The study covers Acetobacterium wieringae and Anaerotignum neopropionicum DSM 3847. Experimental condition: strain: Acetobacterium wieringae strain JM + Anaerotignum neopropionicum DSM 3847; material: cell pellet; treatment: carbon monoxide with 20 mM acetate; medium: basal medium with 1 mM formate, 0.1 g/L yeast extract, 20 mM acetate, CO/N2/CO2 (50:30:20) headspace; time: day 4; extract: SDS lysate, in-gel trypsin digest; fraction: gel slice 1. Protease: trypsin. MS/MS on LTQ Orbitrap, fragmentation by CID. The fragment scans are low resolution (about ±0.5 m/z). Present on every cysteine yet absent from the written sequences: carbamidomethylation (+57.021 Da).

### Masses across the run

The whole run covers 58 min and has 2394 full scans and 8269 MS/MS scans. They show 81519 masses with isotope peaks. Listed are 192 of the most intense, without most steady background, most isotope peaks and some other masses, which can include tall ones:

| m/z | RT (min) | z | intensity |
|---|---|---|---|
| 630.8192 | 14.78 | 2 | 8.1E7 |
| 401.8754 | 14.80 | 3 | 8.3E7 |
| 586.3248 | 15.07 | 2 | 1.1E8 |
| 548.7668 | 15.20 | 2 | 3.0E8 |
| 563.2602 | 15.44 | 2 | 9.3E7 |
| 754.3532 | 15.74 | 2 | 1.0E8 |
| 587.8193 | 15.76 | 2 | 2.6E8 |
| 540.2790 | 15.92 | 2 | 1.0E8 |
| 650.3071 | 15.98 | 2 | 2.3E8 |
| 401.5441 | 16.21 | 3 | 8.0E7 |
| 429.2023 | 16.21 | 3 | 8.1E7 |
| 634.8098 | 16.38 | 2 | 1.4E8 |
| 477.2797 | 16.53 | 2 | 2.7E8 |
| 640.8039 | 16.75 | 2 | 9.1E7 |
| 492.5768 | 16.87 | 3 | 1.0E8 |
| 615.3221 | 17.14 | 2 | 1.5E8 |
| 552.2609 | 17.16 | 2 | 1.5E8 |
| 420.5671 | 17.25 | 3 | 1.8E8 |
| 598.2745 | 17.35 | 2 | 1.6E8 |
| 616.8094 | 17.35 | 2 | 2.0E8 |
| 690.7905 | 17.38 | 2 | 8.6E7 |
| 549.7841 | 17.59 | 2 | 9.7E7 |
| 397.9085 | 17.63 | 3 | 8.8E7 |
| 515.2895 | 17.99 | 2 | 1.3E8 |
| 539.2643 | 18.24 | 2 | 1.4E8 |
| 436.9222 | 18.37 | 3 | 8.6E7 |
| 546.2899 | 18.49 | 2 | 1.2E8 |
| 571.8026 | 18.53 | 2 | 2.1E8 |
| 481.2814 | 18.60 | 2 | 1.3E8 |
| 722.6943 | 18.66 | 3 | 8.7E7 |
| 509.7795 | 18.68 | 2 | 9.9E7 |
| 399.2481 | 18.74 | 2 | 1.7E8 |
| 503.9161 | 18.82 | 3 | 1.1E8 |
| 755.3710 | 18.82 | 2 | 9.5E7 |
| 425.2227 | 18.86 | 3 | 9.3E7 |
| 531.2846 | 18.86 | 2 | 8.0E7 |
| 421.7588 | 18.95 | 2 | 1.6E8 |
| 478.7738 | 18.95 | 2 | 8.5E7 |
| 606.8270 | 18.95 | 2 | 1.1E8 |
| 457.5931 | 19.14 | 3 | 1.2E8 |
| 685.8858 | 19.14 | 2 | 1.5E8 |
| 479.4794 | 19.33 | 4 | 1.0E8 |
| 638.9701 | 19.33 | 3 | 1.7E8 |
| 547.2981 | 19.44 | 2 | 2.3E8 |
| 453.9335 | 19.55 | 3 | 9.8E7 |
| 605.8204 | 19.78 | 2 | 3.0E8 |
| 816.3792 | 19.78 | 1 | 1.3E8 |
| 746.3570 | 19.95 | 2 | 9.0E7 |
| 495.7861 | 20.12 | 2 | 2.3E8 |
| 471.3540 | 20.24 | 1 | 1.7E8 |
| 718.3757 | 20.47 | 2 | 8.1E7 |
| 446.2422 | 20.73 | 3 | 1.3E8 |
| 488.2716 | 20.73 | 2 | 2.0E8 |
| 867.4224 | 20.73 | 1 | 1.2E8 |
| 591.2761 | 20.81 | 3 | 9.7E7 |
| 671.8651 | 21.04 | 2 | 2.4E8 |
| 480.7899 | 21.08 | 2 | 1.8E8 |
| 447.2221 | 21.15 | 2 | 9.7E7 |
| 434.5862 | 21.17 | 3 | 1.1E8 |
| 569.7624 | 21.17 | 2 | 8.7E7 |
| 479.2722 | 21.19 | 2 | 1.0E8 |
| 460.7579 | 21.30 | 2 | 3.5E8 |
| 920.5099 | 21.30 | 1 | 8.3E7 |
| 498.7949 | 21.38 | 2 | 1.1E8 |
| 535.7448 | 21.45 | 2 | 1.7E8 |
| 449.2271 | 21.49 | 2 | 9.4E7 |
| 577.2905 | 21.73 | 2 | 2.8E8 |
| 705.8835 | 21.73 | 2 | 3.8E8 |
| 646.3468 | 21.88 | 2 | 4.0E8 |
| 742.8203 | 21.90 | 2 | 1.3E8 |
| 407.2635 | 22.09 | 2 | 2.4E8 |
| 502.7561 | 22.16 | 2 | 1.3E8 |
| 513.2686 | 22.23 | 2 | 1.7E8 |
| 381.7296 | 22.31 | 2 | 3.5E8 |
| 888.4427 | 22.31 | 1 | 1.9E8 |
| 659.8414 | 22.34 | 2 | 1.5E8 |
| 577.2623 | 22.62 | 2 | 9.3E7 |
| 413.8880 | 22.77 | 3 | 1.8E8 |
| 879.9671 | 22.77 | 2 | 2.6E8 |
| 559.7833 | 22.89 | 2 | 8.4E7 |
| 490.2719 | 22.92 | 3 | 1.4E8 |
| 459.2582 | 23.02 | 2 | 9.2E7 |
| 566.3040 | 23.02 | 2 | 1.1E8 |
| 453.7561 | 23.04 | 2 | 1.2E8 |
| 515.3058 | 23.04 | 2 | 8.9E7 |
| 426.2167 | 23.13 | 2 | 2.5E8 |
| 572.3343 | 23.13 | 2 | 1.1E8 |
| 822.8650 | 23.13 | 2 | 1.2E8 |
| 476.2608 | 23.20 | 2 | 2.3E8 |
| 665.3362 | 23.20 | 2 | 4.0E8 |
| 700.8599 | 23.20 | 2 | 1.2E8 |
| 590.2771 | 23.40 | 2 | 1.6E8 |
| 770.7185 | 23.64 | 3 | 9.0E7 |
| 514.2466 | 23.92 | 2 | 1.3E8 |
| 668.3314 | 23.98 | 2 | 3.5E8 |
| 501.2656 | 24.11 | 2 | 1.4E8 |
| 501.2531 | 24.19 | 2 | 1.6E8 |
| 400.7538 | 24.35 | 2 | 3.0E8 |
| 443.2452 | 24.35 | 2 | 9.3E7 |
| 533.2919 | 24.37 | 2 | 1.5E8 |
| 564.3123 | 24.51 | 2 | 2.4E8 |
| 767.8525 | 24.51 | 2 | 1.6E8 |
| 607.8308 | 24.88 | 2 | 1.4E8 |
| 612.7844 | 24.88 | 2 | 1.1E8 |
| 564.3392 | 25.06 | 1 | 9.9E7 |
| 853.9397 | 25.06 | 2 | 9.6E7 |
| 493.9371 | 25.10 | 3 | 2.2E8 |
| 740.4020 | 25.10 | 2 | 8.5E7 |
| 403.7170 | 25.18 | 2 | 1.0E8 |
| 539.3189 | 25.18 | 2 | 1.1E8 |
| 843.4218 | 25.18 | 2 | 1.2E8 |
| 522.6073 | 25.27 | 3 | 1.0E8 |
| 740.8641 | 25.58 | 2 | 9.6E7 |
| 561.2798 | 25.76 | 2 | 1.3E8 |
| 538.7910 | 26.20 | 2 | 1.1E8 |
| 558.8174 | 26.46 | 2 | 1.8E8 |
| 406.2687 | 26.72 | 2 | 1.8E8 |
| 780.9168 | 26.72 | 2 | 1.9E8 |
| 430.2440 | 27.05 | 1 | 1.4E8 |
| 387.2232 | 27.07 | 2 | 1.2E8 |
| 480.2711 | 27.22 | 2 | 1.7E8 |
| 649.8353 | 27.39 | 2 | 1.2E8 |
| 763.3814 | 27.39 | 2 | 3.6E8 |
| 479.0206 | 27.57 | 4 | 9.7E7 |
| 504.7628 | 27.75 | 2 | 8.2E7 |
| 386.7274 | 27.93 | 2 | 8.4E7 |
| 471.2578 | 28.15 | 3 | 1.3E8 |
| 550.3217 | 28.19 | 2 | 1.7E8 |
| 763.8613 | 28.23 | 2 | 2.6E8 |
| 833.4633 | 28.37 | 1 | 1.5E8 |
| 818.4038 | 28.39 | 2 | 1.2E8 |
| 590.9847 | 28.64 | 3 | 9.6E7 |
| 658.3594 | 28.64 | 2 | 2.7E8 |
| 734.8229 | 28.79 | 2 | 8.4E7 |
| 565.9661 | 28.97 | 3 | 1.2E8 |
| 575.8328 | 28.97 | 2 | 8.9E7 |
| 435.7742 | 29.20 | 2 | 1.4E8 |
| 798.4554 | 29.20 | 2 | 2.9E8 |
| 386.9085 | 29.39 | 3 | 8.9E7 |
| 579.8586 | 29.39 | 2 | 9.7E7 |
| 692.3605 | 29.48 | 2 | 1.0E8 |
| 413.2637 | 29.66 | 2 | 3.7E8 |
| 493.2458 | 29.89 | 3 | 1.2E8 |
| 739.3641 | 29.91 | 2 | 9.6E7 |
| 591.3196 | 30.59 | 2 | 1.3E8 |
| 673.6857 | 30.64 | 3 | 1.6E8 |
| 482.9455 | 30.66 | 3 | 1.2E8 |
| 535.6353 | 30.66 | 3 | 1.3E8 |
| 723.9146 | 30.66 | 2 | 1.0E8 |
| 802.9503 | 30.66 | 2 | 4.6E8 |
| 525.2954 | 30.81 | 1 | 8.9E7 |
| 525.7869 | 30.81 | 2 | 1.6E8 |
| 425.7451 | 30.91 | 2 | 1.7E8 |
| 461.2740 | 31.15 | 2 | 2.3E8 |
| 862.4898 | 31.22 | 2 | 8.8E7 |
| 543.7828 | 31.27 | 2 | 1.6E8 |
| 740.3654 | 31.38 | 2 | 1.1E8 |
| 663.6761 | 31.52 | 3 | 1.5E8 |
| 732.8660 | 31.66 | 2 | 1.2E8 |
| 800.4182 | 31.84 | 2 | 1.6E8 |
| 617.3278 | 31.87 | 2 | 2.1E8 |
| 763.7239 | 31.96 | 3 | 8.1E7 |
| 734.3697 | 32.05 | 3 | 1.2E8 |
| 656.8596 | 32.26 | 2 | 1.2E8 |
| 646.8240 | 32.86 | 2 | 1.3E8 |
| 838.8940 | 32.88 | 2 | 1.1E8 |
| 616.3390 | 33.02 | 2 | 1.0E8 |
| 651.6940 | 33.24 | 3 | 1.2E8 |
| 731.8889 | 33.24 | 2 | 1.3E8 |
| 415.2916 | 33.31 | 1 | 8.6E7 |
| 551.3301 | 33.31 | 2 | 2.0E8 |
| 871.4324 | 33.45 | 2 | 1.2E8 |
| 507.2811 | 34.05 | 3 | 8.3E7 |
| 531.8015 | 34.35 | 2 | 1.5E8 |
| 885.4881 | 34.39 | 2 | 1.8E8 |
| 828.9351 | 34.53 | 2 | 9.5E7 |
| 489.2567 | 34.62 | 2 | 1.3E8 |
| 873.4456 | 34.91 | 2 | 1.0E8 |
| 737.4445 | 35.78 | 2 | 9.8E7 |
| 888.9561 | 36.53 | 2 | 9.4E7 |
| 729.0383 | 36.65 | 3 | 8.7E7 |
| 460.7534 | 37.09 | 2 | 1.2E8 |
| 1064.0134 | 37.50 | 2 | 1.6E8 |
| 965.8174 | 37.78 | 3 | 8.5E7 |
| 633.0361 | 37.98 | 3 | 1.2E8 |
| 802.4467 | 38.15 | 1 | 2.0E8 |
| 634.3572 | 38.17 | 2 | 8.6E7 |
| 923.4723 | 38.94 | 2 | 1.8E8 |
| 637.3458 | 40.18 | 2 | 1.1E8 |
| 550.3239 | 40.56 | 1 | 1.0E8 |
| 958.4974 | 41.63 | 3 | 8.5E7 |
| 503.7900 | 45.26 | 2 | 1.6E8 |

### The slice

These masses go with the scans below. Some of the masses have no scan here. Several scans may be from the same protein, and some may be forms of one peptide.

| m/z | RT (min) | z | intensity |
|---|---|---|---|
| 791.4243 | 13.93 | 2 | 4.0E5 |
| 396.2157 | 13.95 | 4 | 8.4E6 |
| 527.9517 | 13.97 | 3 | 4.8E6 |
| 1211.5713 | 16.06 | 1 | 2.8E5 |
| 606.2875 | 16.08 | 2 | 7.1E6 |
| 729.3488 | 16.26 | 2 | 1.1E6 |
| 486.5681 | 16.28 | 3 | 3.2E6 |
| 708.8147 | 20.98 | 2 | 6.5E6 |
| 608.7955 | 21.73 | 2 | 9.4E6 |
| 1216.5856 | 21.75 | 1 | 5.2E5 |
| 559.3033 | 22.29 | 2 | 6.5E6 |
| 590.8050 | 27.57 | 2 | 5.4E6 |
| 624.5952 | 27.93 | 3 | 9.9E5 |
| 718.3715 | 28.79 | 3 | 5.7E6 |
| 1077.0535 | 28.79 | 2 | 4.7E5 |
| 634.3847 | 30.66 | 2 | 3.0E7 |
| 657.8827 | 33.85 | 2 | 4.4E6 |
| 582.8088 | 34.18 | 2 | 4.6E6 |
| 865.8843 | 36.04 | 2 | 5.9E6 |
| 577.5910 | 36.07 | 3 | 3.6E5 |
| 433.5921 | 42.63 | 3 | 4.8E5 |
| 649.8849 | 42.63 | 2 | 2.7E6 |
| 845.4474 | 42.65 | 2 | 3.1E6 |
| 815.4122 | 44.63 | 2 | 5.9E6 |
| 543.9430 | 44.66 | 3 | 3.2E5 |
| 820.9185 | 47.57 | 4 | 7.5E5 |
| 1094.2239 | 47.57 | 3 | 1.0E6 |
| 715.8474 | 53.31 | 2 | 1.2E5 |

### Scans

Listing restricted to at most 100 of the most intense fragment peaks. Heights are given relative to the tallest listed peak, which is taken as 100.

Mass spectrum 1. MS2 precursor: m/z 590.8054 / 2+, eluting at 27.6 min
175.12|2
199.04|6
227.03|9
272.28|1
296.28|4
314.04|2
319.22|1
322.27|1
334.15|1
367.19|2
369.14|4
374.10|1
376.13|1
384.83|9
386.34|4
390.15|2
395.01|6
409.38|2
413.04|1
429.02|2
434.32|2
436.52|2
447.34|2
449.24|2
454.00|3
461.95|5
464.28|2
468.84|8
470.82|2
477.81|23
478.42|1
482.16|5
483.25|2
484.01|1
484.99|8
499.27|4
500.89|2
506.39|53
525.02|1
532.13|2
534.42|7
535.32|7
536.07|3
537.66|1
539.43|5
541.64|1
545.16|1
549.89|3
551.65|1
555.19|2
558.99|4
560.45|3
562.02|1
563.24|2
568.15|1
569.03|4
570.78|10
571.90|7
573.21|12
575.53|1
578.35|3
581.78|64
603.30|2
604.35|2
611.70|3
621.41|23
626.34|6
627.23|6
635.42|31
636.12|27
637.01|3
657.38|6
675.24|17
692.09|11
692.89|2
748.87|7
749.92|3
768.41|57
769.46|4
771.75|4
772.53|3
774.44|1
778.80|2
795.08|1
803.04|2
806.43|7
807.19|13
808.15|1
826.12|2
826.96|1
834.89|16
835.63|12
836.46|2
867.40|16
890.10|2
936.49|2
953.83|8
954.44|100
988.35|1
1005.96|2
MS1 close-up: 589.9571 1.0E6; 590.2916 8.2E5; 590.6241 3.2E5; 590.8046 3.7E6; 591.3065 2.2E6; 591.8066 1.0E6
Best candidate: LLSVM(ox)DPSFR
ID confidence: very strong, 99%
Protein: Glycine cleavage system aminomethyltransferase GcvT (gcvT, A0A5D0WLD7)
Fragment ions:
ion	m/z
y4+	506.39
y5+	621.41
y6+	768.41
y6++	384.83
y7+	867.40
y8+	954.44
y8++	477.81
b2+	227.03
b5+	560.45
b6+	675.24
y5-H2O+	603.30
b3-H2O+	296.28
b6-H2O+	657.38
a2+	199.04
precursor-H2O++	581.78
y6+ 13C	769.46

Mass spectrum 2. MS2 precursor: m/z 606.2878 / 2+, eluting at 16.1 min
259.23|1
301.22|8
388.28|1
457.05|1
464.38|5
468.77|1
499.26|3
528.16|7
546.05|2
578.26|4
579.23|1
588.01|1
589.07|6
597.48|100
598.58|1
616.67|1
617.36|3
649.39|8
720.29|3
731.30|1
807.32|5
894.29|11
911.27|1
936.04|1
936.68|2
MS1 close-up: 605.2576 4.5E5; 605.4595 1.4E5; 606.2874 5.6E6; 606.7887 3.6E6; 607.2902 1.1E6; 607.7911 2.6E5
Best candidate: QFESAANYPGK
ID confidence: very strong, 99%
Protein: Glycine cleavage system aminomethyltransferase GcvT (gcvT, A0A5D0WLD7)
Fragment ions:
ion	m/z
y3+	301.22
y5+	578.26
y6+	649.39
y8+	807.32
b6-NH3+	617.36
b8-NH3+	894.29
precursor-H2O++	597.48
y5+ 13C	579.23

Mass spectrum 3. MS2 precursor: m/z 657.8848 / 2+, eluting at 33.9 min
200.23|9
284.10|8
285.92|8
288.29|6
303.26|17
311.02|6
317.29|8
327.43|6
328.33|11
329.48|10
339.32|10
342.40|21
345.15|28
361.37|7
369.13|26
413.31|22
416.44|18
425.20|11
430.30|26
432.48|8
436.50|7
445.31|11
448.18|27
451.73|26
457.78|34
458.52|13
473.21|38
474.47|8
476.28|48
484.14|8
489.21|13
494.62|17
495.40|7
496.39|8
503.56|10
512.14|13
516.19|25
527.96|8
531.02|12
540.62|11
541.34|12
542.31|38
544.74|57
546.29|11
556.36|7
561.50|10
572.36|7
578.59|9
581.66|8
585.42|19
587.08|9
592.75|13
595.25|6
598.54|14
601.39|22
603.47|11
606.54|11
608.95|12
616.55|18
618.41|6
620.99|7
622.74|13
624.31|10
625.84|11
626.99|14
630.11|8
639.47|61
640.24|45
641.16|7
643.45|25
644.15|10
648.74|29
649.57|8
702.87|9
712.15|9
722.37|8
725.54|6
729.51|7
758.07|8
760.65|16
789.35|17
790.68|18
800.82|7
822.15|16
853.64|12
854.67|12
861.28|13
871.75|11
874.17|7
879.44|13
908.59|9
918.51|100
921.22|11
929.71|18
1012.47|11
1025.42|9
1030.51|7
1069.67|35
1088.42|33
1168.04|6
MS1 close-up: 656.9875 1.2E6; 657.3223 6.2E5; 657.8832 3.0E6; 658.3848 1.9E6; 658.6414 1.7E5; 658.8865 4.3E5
Best candidate: LLGLGAM(ox)AVGLGAR
ID confidence: very strong, 99%
Protein: Glycine cleavage system aminomethyltransferase GcvT (gcvT, A0A5D0WLD7)
Fragment ions:
ion	m/z
y3+	303.26
y4+	416.44
y5+	473.21
y6+	572.36
y7+	643.45
y10+	918.51
y12+	1088.42
y12++	544.74
y13++	601.39
b3+	284.10
b11+	1012.47
b12+	1069.67
b5-H2O+	436.50
b8-H2O+	725.54

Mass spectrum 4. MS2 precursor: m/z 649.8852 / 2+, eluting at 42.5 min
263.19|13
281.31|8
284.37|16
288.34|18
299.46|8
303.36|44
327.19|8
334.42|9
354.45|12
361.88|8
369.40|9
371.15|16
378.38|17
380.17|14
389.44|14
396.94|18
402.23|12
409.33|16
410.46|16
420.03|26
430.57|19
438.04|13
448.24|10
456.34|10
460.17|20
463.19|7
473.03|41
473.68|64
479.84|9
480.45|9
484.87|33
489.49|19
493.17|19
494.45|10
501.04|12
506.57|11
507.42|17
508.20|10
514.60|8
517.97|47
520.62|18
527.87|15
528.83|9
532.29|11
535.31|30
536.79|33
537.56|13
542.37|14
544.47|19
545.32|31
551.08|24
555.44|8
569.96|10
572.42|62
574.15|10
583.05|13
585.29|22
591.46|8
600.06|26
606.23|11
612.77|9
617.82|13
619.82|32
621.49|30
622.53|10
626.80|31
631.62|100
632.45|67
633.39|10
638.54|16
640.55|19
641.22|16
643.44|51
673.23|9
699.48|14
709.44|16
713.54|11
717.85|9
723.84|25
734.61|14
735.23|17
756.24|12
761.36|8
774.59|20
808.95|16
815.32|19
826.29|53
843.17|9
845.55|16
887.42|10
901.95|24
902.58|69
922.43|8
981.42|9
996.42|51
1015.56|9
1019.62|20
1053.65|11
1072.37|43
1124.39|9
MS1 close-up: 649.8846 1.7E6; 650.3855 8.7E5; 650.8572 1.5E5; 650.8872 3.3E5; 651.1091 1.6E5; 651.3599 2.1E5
Relative to scan 3, the neutral mass is about 16.00 Da lighter. Recurring here: scan 3's b3+, y3+, y6+ and y7+. Shifted by that mass, divided by the ion's charge: that scan's b12+ to 1053.65, y10+ to 902.58, y12+ to 1072.37, y12++ to 536.79.
Best candidate: LLGLGAMAVGLGAR
ID confidence: very strong, 99%
Protein: Glycine cleavage system aminomethyltransferase GcvT (gcvT, A0A5D0WLD7)
Fragment ions:
ion	m/z
y3+	303.36
y6+	572.42
y7+	643.44
y8+	774.59
y9+	845.55
y10+	902.58
y11+	1015.56
y12+	1072.37
y12++	536.79
b3+	284.37
b12+	1053.65
y5-NH3+	456.34
b6-H2O+	507.42
b8-H2O+	709.44
a4+	369.40
precursor-H2O++	641.22

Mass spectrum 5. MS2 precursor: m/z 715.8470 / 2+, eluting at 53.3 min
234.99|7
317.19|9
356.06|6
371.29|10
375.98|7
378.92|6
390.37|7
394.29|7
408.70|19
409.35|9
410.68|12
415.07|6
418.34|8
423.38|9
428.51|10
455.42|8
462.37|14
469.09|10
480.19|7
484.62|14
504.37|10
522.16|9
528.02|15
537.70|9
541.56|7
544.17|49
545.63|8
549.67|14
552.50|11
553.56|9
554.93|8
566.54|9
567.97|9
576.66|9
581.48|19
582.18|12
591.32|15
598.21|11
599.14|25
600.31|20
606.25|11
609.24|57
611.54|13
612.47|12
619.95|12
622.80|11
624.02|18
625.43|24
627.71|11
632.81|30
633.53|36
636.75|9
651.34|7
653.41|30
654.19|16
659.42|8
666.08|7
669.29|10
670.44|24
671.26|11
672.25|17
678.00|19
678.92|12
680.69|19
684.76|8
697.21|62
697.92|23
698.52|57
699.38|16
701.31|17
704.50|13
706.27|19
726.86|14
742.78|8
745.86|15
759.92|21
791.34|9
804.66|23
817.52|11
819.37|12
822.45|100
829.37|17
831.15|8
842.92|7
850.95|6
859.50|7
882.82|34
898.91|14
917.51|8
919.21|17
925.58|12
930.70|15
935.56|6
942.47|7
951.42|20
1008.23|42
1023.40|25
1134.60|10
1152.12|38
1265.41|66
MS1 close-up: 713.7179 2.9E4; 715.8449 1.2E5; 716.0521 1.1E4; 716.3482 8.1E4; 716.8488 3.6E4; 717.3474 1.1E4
Best candidate: TGYTGEPLGFELF
ID confidence: very strong, 99%
Protein: Glycine cleavage system aminomethyltransferase GcvT (gcvT, A0A5D0WLD7)
Fragment ions:
ion	m/z
y7+	822.45
y8+	951.42
y9+	1008.23
b5+	480.19
b6+	609.24
b7+	706.27
b8+	819.37
b10+	1023.40
b12+	1265.41

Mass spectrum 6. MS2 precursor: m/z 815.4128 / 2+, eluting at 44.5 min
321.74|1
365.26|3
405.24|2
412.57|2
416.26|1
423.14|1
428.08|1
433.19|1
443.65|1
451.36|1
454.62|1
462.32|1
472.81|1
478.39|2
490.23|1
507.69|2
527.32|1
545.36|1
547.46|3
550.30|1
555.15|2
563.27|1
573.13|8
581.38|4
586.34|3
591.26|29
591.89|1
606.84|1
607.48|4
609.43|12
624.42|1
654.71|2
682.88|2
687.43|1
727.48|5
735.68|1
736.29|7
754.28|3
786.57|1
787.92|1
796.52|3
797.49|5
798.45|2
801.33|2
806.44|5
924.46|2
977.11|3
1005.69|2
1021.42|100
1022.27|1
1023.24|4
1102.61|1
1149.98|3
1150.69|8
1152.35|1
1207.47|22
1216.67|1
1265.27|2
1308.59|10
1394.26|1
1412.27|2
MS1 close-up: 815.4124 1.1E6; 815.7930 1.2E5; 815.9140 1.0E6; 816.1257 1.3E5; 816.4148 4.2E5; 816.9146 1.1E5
Relative to scan 5, the neutral mass is about 199.13 Da heavier. Recurring here: scan 5's b6+ and b10+. Shifted by that mass: scan 5's y7+ to 1021.42 (y9+ here), y8+ to 1150.69 (y10+ here), y9+ to 1207.47 (y11+ here).
Best candidate: TGYTGEPLGFELFAK
ID confidence: very strong, 99%
Protein: Glycine cleavage system aminomethyltransferase GcvT (gcvT, A0A5D0WLD7)
Fragment ions:
ion	m/z
y3+	365.26
y5+	607.48
y6+	754.28
y9+	1021.42
y10+	1150.69
y11+	1207.47
y12+	1308.59
y12++	654.71
b6+	609.43
b10+	1023.24
y13-H2O++	727.48
b6-H2O+	591.26
b8-H2O+	801.33
precursor-H2O++	806.44
y9+ 13C	1022.27

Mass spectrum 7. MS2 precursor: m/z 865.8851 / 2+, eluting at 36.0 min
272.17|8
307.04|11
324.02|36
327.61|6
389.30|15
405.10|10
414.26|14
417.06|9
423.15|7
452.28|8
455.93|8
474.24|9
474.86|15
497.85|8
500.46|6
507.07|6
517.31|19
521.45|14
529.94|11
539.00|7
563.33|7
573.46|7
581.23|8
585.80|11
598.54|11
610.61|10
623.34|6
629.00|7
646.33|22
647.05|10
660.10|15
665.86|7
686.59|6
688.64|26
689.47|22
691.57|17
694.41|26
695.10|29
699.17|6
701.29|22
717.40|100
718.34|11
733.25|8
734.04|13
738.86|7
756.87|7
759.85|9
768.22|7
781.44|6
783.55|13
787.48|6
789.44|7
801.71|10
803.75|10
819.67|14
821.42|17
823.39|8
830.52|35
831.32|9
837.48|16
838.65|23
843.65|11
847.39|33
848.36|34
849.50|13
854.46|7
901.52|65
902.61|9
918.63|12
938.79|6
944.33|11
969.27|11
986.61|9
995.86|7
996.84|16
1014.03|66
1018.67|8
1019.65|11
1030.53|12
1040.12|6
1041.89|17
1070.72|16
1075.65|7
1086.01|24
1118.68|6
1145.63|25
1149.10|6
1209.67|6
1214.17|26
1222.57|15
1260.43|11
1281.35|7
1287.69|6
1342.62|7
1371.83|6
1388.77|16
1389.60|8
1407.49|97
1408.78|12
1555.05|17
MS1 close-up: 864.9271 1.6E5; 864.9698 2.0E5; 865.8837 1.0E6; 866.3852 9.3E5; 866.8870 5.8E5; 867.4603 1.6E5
Best candidate: YCFDDEAIAEQLEK
ID confidence: very strong, 99%
Protein: Glycine cleavage system aminomethyltransferase GcvT (gcvT, A0A5D0WLD7)
Fragment ions:
ion	m/z
y3+	389.30
y4+	517.31
y5+	646.33
y6+	717.40
y7+	830.52
y8+	901.52
y9+	1030.53
y10+	1145.63
y10++	573.46
y11+	1260.43
y12+	1407.49
b2+	324.02
b5+	701.29
b11+	1342.62
y6+ 13C	718.34
y7+ 13C	831.32
y8+ 13C	902.61

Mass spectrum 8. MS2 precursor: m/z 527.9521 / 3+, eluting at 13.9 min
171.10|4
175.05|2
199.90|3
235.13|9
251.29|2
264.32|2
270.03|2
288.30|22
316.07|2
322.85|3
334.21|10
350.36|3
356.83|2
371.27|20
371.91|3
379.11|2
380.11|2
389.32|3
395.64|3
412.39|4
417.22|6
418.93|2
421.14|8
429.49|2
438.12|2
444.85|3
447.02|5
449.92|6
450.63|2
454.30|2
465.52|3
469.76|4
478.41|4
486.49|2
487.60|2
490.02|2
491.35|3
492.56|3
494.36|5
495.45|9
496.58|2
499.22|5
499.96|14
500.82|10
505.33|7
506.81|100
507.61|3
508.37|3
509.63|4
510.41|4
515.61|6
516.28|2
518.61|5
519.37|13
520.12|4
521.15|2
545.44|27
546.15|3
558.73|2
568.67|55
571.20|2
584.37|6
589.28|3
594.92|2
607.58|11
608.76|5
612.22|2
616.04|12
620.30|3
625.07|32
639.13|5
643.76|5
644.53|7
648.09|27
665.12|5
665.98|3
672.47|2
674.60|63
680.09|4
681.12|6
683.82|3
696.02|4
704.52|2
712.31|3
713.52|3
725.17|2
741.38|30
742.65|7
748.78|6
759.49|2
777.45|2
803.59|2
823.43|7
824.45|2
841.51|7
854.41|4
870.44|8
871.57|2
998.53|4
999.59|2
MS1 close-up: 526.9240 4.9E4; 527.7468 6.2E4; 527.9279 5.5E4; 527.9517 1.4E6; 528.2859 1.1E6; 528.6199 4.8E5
Best candidate: SM(ox)VLHKEPVQEIR
ID confidence: very strong, 99%
Protein: Glycine cleavage system aminomethyltransferase GcvT (gcvT, A0A5D0WLD7)
Fragment ions:
ion	m/z
y2+	288.30
y4+	545.44
y5+	644.53
y6+	741.38
y6++	371.27
y7+	870.44
y8+	998.53
y8++	499.96
y9++	568.67
y10++	625.07
y11++	674.60
b2+	235.13
b3+	334.21
b5+	584.37
b7+	841.51
b7++	421.14
b9++	519.37
b11++	648.09
y10-H2O++	616.04
y7+ 13C	871.57
y8+ 13C	999.59

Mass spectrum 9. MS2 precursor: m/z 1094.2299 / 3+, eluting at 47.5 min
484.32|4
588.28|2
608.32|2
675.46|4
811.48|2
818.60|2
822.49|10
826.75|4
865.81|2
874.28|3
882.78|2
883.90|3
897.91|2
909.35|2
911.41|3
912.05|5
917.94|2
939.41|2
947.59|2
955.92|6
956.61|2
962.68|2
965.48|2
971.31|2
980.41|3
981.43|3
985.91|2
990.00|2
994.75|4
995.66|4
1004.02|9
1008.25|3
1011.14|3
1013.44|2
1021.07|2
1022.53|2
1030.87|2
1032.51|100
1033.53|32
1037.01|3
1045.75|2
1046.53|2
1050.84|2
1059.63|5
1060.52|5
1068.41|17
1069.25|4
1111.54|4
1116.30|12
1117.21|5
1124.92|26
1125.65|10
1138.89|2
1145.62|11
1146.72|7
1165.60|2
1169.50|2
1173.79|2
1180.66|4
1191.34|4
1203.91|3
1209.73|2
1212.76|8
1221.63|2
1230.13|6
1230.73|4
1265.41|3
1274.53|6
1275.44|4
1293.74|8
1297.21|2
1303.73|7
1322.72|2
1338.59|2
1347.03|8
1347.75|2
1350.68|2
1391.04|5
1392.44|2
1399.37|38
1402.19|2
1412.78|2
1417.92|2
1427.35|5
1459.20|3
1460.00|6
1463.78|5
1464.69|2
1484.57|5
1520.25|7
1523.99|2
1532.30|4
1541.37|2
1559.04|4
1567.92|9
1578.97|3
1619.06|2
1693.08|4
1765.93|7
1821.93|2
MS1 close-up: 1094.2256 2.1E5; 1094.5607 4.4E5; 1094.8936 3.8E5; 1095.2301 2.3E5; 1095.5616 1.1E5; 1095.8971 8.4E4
Best candidate: LEAGLPLYGHELGLDNEGQEIPIFSCPLAK
ID confidence: very strong, 99%
Protein: Glycine cleavage system aminomethyltransferase GcvT (gcvT, A0A5D0WLD7)
Fragment ions:
ion	m/z
y5+	588.28
y6+	675.46
y7+	822.49
y9+	1032.51
y10+	1145.62
y11+	1274.53
y16++	909.35
y22++	1212.76
y25++	1399.37
b5+	484.32
b11+	1180.66
b12+	1293.74
b14+	1463.78
b15+	1578.97
b17+	1821.93
b17++	911.41
b19++	1004.02
b20++	1068.41
b21++	1124.92
b23++	1230.13
b24++	1303.73
b25++	1347.03
b26++	1427.35
b28++	1532.30
b29++	1567.92
y9+ 13C	1033.53
y10+ 13C	1146.72
y11+ 13C	1275.44
b14+ 13C	1464.69

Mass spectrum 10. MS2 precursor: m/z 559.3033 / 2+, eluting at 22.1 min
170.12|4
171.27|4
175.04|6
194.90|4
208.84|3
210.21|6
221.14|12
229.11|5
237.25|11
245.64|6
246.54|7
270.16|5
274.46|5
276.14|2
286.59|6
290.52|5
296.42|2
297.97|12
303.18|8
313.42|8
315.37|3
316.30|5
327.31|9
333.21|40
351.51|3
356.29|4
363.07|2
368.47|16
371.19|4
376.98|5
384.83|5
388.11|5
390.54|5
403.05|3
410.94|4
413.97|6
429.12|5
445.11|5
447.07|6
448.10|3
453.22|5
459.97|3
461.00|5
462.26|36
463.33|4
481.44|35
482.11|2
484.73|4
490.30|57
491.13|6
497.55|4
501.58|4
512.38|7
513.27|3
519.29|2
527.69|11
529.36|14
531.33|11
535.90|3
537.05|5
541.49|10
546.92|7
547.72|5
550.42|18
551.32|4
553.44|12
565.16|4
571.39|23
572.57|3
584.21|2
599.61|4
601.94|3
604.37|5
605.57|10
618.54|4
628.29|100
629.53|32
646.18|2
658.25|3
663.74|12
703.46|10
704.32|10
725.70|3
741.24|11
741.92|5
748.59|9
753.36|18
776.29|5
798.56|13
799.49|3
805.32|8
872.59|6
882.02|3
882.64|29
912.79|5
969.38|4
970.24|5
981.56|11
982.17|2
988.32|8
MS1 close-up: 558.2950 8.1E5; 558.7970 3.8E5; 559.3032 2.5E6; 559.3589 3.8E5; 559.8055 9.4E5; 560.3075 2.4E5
Best candidate: VGYGIGPEVAR
ID confidence: very strong, 99%
Protein: Glycine cleavage system aminomethyltransferase GcvT (gcvT, A0A5D0WLD7)
Fragment ions:
ion	m/z
y1+	175.04
y5+	571.39
y6+	628.29
y7+	741.24
y8+	798.56
y9++	481.44
b5+	490.30
b9+	872.59
y3-H2O+	327.31
b6-H2O+	529.36
precursor-H2O++	550.42
b5+ 13C	491.13
y5+ 13C	572.57
y8+ 13C	799.49

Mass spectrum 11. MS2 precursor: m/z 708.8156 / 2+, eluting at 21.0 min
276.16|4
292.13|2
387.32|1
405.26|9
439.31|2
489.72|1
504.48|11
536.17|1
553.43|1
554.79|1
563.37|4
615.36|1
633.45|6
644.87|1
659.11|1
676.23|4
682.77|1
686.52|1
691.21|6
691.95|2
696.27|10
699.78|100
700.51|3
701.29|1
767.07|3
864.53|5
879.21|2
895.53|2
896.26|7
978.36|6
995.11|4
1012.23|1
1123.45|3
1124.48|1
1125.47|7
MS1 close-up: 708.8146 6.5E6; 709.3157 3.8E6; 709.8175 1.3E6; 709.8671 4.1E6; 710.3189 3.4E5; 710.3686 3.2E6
Best candidate: QYFNCAEVETR
ID confidence: very strong, 99%
Protein: Glycine cleavage system aminomethyltransferase GcvT (gcvT, A0A5D0WLD7)
Fragment ions:
ion	m/z
y2+	276.16
y3+	405.26
y4+	504.48
y5+	633.45
y7+	864.53
y8+	978.36
y9+	1125.47
y9++	563.37
b5-NH3+	696.27
b7-NH3+	896.26
b9-H2O+	1123.45
precursor-H2O++	699.78

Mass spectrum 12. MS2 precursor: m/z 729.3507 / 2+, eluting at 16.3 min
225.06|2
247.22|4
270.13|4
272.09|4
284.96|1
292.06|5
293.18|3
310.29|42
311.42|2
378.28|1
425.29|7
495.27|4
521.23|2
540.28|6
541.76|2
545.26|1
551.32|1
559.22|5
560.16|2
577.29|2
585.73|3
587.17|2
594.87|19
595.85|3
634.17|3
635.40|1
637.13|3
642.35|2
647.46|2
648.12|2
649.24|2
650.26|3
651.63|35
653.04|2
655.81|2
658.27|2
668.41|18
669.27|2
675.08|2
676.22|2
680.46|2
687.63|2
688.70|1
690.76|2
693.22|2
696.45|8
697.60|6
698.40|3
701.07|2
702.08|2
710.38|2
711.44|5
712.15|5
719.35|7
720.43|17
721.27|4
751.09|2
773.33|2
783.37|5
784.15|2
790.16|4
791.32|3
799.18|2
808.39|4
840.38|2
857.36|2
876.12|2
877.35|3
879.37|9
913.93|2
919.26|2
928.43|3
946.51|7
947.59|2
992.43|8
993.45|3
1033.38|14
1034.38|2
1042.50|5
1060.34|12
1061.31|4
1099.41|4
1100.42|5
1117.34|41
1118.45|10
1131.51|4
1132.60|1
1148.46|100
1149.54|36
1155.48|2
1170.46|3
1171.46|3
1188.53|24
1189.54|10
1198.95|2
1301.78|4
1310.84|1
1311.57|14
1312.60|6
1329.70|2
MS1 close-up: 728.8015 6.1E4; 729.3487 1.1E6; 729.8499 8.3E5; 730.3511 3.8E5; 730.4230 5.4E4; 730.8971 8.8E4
Best candidate: GVIAGNYDKDDYK
ID confidence: very strong, 99%
Protein: Glycine cleavage system aminomethyltransferase GcvT (gcvT, A0A5D0WLD7)
Fragment ions:
ion	m/z
y2+	310.29
y3+	425.29
y4+	540.28
y5+	668.41
y6+	783.37
y7+	946.51
y8+	1060.34
y9+	1117.34
y10+	1188.53
y10++	594.87
y11++	651.63
b3+	270.13
b10+	1033.38
b11+	1148.46
b12+	1311.57
y5-H2O+	650.26
y7-H2O+	928.43
y8-H2O+	1042.50
y9-H2O+	1099.41
y9-NH3+	1100.42
y10-H2O+	1170.46
b6-NH3+	495.27
b7-NH3+	658.27
b8-NH3+	773.33
b11-NH3+	1131.51
precursor-H2O++	720.43
y5+ 13C	669.27
y7+ 13C	947.59
b10+ 13C	1034.38
y8+ 13C	1061.31
y9+ 13C	1118.45
b11-NH3+ 13C	1132.60
b11+ 13C	1149.54
y10+ 13C	1189.54
b12+ 13C	1312.60

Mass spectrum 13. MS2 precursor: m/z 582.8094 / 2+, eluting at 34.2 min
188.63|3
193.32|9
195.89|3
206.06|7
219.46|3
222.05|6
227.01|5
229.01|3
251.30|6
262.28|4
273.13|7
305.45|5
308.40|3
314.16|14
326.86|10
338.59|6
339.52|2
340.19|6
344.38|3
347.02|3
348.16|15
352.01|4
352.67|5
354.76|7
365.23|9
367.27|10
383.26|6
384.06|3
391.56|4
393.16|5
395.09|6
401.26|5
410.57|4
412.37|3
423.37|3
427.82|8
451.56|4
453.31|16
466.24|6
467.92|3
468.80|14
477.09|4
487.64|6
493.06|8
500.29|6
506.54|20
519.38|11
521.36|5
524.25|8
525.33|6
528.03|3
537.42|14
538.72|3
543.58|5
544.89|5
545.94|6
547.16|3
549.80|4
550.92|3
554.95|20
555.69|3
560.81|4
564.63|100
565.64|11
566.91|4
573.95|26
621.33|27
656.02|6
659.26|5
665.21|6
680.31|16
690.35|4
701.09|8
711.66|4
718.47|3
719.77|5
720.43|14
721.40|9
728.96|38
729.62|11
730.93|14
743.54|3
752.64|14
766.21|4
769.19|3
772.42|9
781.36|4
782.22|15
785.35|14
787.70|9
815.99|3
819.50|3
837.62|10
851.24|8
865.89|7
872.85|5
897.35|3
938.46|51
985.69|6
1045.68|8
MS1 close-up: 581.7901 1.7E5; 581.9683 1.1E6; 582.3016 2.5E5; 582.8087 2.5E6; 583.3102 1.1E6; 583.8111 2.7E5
Relative to scan 1, the neutral mass is about 15.99 Da lighter. Recurring here: that scan's y4+ and y5+. Shifted by that mass: that scan's b6+ to 659.26, y7+ to 851.24, y8+ to 938.46.
Best candidate: LLSVMDPSFR
ID confidence: very strong, 98%
Protein: Glycine cleavage system aminomethyltransferase GcvT (gcvT, A0A5D0WLD7)
Fragment ions:
ion	m/z
y4+	506.54
y5+	621.33
y7+	851.24
y8+	938.46
b3+	314.16
b6+	659.26
precursor-H2O++	573.95

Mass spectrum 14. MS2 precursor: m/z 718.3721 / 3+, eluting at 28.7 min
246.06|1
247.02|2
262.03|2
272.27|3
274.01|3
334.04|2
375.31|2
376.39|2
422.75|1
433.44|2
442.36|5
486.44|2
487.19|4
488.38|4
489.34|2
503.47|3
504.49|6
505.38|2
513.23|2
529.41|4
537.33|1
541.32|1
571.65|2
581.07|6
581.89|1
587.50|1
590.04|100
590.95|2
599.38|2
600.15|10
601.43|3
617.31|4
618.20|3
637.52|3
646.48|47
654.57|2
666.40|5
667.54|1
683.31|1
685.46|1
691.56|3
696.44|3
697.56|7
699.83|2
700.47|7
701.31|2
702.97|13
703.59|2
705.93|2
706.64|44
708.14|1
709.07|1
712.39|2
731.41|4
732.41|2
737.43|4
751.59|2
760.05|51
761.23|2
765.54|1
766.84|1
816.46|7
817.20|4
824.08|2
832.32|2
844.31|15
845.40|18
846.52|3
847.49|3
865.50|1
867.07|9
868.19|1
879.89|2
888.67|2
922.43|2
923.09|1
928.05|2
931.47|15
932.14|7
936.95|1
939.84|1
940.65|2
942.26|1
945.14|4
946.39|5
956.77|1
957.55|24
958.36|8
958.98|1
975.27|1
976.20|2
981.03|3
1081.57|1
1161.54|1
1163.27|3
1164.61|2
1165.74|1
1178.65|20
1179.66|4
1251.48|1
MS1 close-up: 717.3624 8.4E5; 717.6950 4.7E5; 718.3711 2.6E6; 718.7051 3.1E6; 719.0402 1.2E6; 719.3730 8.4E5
Best candidate: QYETINLIPSEQAHSPAVR
ID confidence: very strong, 99%
Protein: Glycine cleavage system aminomethyltransferase GcvT (gcvT, A0A5D0WLD7)
Fragment ions:
ion	m/z
y4+	442.36
y5+	529.41
y6+	666.40
y7+	737.43
y11+	1178.65
y11++	590.04
y12++	646.48
y13++	702.97
y14++	760.05
y15++	816.46
y16++	867.07
b5-H2O+	617.31
b6-H2O+	731.41
b7-NH3+	845.40
b8-H2O+	957.55
y17++ or b17-H2O++	931.47
y6+ 13C	667.54
b7-NH3+ 13C	846.52
b8-H2O+ 13C	958.36
y11+ 13C	1179.66

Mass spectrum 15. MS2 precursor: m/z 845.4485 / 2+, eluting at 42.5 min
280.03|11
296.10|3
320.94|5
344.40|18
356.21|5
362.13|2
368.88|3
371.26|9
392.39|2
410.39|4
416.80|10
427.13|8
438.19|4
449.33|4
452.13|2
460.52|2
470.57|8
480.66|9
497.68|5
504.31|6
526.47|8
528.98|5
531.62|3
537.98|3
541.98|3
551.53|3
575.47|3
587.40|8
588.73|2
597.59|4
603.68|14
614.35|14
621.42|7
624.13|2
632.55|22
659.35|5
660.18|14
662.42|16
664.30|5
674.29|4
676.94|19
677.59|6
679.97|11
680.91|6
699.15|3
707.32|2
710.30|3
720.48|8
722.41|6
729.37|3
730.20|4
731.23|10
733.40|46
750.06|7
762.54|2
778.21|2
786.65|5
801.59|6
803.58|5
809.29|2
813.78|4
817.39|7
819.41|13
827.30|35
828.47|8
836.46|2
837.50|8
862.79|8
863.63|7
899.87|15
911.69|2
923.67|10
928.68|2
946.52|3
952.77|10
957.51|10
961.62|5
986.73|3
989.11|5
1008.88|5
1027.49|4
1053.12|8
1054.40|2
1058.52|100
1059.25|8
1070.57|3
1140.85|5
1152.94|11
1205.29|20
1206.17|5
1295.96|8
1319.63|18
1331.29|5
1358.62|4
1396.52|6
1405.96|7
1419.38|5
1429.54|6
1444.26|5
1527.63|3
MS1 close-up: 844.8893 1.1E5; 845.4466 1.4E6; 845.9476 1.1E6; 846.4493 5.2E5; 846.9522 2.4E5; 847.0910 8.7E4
Best candidate: TAVVNFPVEPDNLFK
ID confidence: very strong, 99%
Protein: Glycine cleavage system aminomethyltransferase GcvT (gcvT, A0A5D0WLD7)
Fragment ions:
ion	m/z
y6+	733.40
y8+	961.62
y9+	1058.52
y11+	1319.63
b4+	371.26
b7+	729.37
b8+	828.47
b9+	957.51
y4-NH3+	504.31
b6-H2O+	614.35
precursor-H2O++	836.46

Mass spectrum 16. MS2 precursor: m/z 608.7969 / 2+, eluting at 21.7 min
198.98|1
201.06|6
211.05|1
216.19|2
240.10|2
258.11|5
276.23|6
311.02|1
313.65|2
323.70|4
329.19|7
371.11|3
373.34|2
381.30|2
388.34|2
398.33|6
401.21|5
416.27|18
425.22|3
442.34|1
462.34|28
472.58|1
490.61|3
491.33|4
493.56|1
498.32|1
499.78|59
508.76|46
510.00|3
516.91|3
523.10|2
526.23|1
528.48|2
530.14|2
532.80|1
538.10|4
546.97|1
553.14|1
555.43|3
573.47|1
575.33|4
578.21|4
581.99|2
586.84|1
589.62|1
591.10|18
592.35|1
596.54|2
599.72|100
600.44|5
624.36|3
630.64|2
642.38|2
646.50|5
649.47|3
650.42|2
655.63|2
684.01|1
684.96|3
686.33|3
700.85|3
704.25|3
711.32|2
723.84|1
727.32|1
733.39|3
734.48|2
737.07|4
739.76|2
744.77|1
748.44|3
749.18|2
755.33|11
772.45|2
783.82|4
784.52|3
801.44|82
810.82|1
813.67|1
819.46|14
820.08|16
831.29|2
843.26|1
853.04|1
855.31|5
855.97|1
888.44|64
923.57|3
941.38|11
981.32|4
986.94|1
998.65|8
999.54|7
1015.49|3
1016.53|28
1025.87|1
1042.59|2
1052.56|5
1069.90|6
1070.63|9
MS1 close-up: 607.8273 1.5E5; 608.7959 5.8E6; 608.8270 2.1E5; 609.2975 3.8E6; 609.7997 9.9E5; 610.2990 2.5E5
Best candidate: AEQSPEIWEK
ID confidence: very strong, 99%
Protein: Glycine cleavage system aminomethyltransferase GcvT (gcvT, A0A5D0WLD7)
Fragment ions:
ion	m/z
y2+	276.23
y3+	462.34
y4+	575.33
y6+	801.44
y6++	401.21
y7+	888.44
y8+	1016.53
y8++	508.76
b2+	201.06
b3+	329.19
b4+	416.27
b6+	642.38
b7+	755.33
b8+	941.38
b9+	1070.63
y2-H2O+	258.11
y5-H2O+	686.33
y8-H2O++	499.78
b4-H2O+	398.33
b6-H2O+	624.36
b9-H2O+	1052.56
precursor-H2O++	599.72

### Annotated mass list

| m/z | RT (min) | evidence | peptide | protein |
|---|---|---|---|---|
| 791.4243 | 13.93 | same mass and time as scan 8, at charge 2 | SM(ox)VLHKEPVQEIR | gcvT |
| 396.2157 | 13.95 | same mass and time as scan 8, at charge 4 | SM(ox)VLHKEPVQEIR | gcvT |
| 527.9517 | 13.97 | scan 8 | SM(ox)VLHKEPVQEIR | gcvT |
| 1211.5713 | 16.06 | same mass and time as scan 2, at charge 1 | QFESAANYPGK | gcvT |
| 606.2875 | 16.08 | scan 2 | QFESAANYPGK | gcvT |
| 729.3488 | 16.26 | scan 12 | GVIAGNYDKDDYK | gcvT |
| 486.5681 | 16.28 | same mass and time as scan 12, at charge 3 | GVIAGNYDKDDYK | gcvT |
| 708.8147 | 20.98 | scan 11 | QYFNCAEVETR | gcvT |
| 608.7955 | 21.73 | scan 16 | AEQSPEIWEK | gcvT |
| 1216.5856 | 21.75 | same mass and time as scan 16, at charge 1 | AEQSPEIWEK | gcvT |
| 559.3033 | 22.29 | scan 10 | VGYGIGPEVAR | gcvT |
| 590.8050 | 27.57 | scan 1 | LLSVM(ox)DPSFR | gcvT |
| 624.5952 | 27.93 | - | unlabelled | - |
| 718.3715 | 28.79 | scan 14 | QYETINLIPSEQAHSPAVR | gcvT |
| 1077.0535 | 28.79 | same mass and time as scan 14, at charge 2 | QYETINLIPSEQAHSPAVR | gcvT |
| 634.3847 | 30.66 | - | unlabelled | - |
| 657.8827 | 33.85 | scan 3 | LLGLGAM(ox)AVGLGAR | gcvT |
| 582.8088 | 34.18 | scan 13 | LLSVMDPSFR | gcvT |
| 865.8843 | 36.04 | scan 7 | YCFDDEAIAEQLEK | gcvT |
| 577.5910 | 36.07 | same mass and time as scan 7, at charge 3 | YCFDDEAIAEQLEK | gcvT |
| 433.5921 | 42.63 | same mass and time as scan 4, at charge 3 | LLGLGAMAVGLGAR | gcvT |
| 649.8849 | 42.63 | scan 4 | LLGLGAMAVGLGAR | gcvT |
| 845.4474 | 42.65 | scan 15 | TAVVNFPVEPDNLFK | gcvT |
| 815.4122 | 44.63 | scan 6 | TGYTGEPLGFELFAK | gcvT |
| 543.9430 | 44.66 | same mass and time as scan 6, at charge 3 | TGYTGEPLGFELFAK | gcvT |
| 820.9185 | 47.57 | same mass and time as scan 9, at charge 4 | LEAGLPLYGHELGLDNEGQEIPIFSCPLAK | gcvT |
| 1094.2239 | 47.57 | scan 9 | LEAGLPLYGHELGLDNEGQEIPIFSCPLAK | gcvT |
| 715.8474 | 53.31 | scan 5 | TGYTGEPLGFELF | gcvT |

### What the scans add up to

- Scans 1, 2, 3, 4, 5, 6, 7, 8, 9, 10, 11, 12, 13, 14, 15 and 16: 14 peptides of Glycine cleavage system aminomethyltransferase GcvT (gcvT, A0A5D0WLD7). These scans cover residues 191-229, 234-263, 415-425, 441-469, 506-516, 582-596, 619-631, 683-695, 776-786 and 862-875 of its 880 residues.